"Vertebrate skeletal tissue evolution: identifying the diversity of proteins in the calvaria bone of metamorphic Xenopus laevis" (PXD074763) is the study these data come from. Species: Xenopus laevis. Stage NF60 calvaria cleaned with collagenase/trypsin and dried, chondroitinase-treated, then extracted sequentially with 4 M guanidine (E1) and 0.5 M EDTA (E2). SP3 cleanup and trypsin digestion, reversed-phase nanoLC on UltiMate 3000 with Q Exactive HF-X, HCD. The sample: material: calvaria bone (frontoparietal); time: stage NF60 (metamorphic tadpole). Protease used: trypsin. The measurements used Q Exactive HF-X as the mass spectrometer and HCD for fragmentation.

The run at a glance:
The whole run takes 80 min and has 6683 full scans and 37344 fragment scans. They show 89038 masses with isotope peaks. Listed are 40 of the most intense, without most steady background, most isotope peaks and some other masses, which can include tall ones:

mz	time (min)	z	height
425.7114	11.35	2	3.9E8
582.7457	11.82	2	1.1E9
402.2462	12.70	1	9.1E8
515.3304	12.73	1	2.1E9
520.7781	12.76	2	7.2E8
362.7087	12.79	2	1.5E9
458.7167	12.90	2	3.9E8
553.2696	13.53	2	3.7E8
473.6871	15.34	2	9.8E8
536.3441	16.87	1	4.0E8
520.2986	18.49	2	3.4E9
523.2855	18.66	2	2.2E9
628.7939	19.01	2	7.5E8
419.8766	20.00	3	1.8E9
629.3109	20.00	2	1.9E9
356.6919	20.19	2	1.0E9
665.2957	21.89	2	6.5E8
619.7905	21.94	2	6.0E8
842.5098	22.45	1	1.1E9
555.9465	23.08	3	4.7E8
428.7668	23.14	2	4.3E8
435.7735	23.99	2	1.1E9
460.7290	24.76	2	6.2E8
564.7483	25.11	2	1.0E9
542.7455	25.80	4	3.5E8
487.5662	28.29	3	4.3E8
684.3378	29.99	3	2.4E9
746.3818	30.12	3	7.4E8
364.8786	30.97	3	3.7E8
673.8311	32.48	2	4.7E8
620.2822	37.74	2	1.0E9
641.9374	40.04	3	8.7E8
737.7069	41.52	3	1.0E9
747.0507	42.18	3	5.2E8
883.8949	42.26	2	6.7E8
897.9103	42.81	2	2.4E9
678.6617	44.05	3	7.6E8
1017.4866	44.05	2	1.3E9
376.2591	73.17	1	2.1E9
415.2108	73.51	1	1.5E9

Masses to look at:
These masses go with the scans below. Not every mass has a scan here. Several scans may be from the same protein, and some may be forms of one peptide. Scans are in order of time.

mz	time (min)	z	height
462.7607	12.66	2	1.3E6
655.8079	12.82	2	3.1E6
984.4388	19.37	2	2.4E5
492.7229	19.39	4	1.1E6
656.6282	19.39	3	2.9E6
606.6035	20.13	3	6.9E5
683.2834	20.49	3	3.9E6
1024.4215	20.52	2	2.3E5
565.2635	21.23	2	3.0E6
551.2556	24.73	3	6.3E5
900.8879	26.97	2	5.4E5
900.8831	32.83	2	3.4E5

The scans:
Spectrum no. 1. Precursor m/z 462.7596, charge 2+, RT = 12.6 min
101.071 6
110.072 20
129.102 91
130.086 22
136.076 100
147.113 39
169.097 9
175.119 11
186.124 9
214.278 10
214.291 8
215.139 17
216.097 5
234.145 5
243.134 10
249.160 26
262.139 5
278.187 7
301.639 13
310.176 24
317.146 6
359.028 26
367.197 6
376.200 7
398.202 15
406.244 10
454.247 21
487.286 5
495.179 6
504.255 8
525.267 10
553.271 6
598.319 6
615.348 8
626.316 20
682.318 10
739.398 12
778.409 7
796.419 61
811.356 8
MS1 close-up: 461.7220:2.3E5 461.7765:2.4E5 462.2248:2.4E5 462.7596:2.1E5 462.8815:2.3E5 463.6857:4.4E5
Peak labels: imm. Q = 101.07, y(1)-H2O = 129.10, y(1)-NH3 = 130.09, imm. Y = 136.08, y(1) = 147.11, b(2)-NH3 = 169.10, b(2) = 186.12, internal IT = 215.14, internal SQ = 216.10, y(2) = 310.18, internal TSQ = 317.15, prec-NH3^2 = 454.25, b(5) = 487.29, y(4) = 525.27, b(6)-NH3 = 598.32, b(6) = 615.35, y(5) = 626.32, y(6) = 739.40, b(7) = 778.41, y(7) = 796.42
Ranking: {"KGITSQYK": "near certain, 99%"}

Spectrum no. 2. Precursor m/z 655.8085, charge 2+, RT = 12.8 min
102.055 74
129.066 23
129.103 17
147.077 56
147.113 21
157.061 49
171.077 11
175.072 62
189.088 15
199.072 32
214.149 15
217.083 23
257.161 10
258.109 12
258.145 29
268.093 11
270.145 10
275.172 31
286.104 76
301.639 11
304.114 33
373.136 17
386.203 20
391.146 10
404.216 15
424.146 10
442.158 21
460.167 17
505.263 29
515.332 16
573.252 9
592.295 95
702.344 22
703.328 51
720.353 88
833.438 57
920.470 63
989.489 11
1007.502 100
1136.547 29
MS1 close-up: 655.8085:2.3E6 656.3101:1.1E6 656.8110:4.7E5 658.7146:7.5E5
Peak labels: imm. E = 102.06, y(1)-H2O = 129.10, a(2) = 147.08, y(1) = 147.11, b(2)-H2O = 157.06, internal ST-H2O = 171.08, b(2) = 175.07, internal ST = 189.09, internal SE-H2O = 199.07, internal SE = 217.08, y(2)-H2O = 257.16, internal EQ = 258.11, y(2)-NH3 = 258.15, y(2) = 275.17, b(3)-H2O = 286.10, b(3) = 304.11, b(4)-H2O = 373.14, y(3)-H2O = 386.20, b(4) = 391.15, y(3) = 404.22, b(5)-H2O = 460.17, y(4) = 505.26, b(6)-H2O = 573.25, y(5) = 592.30, y(6)-H2O = 702.34, y(6)-NH3 = 703.33, y(6) = 720.35, y(7) = 833.44, y(8) = 920.47, y(9)-H2O = 989.49, y(9) = 1007.50, y(10) = 1136.55
Ranking: {"SSESSIQSTEQK": "near certain, 99%"}

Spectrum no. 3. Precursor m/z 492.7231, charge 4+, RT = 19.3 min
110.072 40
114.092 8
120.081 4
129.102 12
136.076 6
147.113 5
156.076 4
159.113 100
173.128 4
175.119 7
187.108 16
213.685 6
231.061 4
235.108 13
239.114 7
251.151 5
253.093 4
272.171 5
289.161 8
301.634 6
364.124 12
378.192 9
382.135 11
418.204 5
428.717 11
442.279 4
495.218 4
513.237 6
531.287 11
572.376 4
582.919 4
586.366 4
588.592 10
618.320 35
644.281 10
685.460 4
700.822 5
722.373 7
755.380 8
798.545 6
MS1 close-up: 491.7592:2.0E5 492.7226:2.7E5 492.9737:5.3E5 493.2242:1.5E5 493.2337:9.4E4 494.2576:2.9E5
Peak labels: imm. H = 110.07, a(2) = 159.11, y(1) = 175.12, b(2) = 187.11, internal DD = 231.06, internal TH = 239.11, internal HL = 251.15, internal DH = 253.09, y(2) = 289.16, internal EDH-H2O = 364.12, y(6)^2 = 378.19, internal EDH = 382.14, y(3) = 418.20, y(7)^2 = 428.72, internal EDHL = 495.22, y(13)^3 = 513.24, y(4) = 531.29, y(5) = 618.32, y(11)^2 = 644.28, y(12)^2 = 700.82, y(6) = 755.38
Ranking: {"SVEDHLNSDDTHSLENR": "near certain, 99%"}

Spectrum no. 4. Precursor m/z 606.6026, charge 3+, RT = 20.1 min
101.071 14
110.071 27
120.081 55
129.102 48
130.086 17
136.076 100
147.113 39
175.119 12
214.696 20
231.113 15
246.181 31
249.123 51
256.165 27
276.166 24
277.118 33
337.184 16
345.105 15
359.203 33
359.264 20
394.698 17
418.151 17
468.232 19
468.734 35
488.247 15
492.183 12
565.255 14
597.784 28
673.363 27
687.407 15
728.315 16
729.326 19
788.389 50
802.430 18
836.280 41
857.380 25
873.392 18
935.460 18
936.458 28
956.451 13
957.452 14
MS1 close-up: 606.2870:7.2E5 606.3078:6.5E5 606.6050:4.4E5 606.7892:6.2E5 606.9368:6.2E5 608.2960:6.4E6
Peak labels: a(1) = 101.07, imm. H = 110.07, y(1)-H2O = 129.10, y(1)-NH3 = 130.09, imm. Y = 136.08, y(1) = 147.11, y(2) = 246.18, internal NDD = 345.11, y(3) = 359.26, b(7)-H2O^2 = 418.15, b(4)-NH3 = 492.18, y(6) = 687.41, y(7) = 802.43, b(7)-NH3 = 836.28
Ranking: {"QNEHNDDYDNDVIVK": "very likely, 90%"}

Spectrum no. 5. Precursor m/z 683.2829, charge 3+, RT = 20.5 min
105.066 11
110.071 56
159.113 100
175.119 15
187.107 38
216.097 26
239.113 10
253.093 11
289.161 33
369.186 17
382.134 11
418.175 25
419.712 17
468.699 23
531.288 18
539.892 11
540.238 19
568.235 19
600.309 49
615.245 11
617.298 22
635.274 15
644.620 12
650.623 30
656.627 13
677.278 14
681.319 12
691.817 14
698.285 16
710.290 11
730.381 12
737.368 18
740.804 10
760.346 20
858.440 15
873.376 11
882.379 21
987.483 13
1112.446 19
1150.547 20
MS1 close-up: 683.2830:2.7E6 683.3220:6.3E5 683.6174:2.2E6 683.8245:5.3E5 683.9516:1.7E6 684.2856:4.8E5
Against scan 3, this peptide measures about 79.96 Da heavier. Recurring here: that scan's b(2), y(1), y(2) and y(4). Shifted by that mass, divided by the ion's charge: scan 3's y(5) to 698.29, y(6)^2 to 418.18, y(7)^2 to 468.70, y(12)^2 to 740.80.
Peak labels: imm. H = 110.07, a(2) = 159.11, y(1) = 175.12, b(2) = 187.11, internal TH = 239.11, internal DH = 253.09, y(2) = 289.16, y(6)-H3PO4^2 = 369.19, internal EDH = 382.13, y(6)^2 = 418.18, y(7)-H3PO4^2 = 419.71, y(7)^2 = 468.70, y(4) = 531.29, a(5) = 540.24, b(5) = 568.24, y(5)-H3PO4 = 600.31, y(11)-H3PO4^2 = 635.27, prec-H3PO4^3 = 650.62, prec-H2O^3 = 677.28, b(6) = 681.32, y(12)-H3PO4^2 = 691.82, y(5) = 698.29, b(13)-H3PO4^2 = 710.29, y(6)-H3PO4 = 737.37, y(12)^2 = 740.80, y(13)-H3PO4^2 = 760.35, b(10) = 1112.45
Ranking: {"SVEDHLNSDDTHS(ph)LENR": "near certain, 99%"}

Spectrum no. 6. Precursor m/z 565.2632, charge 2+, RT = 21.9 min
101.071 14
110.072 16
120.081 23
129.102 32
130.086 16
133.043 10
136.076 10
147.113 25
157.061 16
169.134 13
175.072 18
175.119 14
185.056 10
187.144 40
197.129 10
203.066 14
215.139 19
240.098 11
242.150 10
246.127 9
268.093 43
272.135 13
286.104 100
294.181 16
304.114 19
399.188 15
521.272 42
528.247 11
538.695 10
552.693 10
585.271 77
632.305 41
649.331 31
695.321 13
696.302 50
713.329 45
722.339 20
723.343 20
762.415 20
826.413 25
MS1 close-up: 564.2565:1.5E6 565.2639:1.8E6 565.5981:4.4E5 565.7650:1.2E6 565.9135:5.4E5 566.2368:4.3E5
Peak labels: imm. Q = 101.07, imm. F = 120.08, y(1)-H2O = 129.10, y(1)-NH3 = 130.09, y(1) = 147.11, a(2) = 175.07, b(2)-H2O = 185.06, internal TL-CO = 187.14, internal TL-H2O = 197.13, b(2) = 203.07, internal TL = 215.14, internal LQ = 242.15, b(3)-H2O = 286.10, y(2) = 294.18, b(3) = 304.11, b(4)-H2O = 399.19, y(5)-CH4SO = 521.27, y(4) = 528.25, y(5) = 585.27, y(6)-CH4SO = 649.33, y(6)-H2O = 695.32, y(6)-NH3 = 696.30, y(6) = 713.33, y(7)-CH4SO = 762.42, y(7) = 826.41
Ranking: {"DSTLQGSM(ox)FK": "near certain, 99%"}

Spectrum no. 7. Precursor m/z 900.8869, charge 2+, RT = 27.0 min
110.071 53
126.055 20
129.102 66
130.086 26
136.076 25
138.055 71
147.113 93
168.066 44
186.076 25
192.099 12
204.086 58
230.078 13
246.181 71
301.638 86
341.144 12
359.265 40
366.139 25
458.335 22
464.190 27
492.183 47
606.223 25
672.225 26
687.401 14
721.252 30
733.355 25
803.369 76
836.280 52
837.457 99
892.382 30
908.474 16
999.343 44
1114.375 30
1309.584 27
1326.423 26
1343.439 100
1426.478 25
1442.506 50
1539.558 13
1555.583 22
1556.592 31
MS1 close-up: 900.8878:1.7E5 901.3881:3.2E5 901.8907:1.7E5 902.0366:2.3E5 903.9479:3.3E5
Against scan 4, this peptide measures about 17.03 Da lighter. Shared peaks include that scan's y(1), y(2), y(3) and y(6).
Peak labels: imm. H = 110.07, y(1)-H2O = 129.10, y(1)-NH3 = 130.09, imm. Y = 136.08, y(1) = 147.11, internal ND = 230.08, y(2) = 246.18, y(3) = 359.27, y(4) = 458.34, a(4) = 464.19, b(4) = 492.18, b(5) = 606.22, b(11)^2 = 672.23, y(6) = 687.40, b(6) = 721.25, b(7) = 836.28, b(8) = 999.34, b(9) = 1114.38, y(11) = 1309.58, b(11)-NH3 = 1326.42, b(11) = 1343.44, b(12) = 1442.51, b(13) = 1555.58, b(13) 13C = 1556.59
Ranking: {"(pyro)-QNEHNDDYDNDVIVK": "near certain, 99%"}

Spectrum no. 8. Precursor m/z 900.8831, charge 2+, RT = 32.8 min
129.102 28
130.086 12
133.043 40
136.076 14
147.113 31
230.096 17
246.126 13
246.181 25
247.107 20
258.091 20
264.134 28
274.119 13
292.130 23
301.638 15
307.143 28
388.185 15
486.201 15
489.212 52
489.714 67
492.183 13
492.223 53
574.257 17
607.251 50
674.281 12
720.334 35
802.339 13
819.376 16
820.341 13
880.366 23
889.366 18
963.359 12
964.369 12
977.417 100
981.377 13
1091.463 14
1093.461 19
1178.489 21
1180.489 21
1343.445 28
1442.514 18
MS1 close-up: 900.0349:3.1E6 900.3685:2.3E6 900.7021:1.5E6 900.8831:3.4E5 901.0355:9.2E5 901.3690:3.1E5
Same precursor as scan 7, but 6 min later. The peaks in common include scan 7's b(4), b(11), b(12), y(1) and y(2).
Peak labels: y(1)-H2O = 129.10, y(1)-NH3 = 130.09, imm. Y = 136.08, y(1) = 147.11, y(2) = 246.18, b(4) = 492.18, b(11) = 1343.45, b(12) = 1442.51
Ranking: {"(pyro)-QNEHNDDYDNDVIVK": "very likely, 90%"}

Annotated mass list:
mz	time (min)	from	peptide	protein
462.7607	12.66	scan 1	KGITSQYK	Uncharacterized protein (A0A974I303)
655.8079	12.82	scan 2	SSESSIQSTEQK	Uncharacterized protein (A0A974I303)
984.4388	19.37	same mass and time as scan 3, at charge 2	SVEDHLNSDDTHSLENR	Uncharacterized protein (A0A974I303)
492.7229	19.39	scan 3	SVEDHLNSDDTHSLENR	Uncharacterized protein (A0A974I303)
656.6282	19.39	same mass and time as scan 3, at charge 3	SVEDHLNSDDTHSLENR	Uncharacterized protein (A0A974I303)
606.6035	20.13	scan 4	QNEHNDDYDNDVIVK	Uncharacterized protein (A0A974I303)
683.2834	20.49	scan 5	SVEDHLNSDDTHS(ph)LENR	Uncharacterized protein (A0A974I303)
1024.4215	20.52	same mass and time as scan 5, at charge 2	SVEDHLNSDDTHS(ph)LENR	Uncharacterized protein (A0A974I303)
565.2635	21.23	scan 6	DSTLQGSM(ox)FK	Uncharacterized protein (A0A974I303)
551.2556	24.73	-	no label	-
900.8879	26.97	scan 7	(pyro)-QNEHNDDYDNDVIVK	Uncharacterized protein (A0A974I303)
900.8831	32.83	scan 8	(pyro)-QNEHNDDYDNDVIVK	Uncharacterized protein (A0A974I303)

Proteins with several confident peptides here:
- Scans 1, 2, 3, 4, 5, 6, 7 and 8: 5 peptides of Uncharacterized protein (XELAEV_18005805mg, A0A974I303). These scans cover residues 77-88, 93-100, 235-249 and 362-388 of its 1090 residues.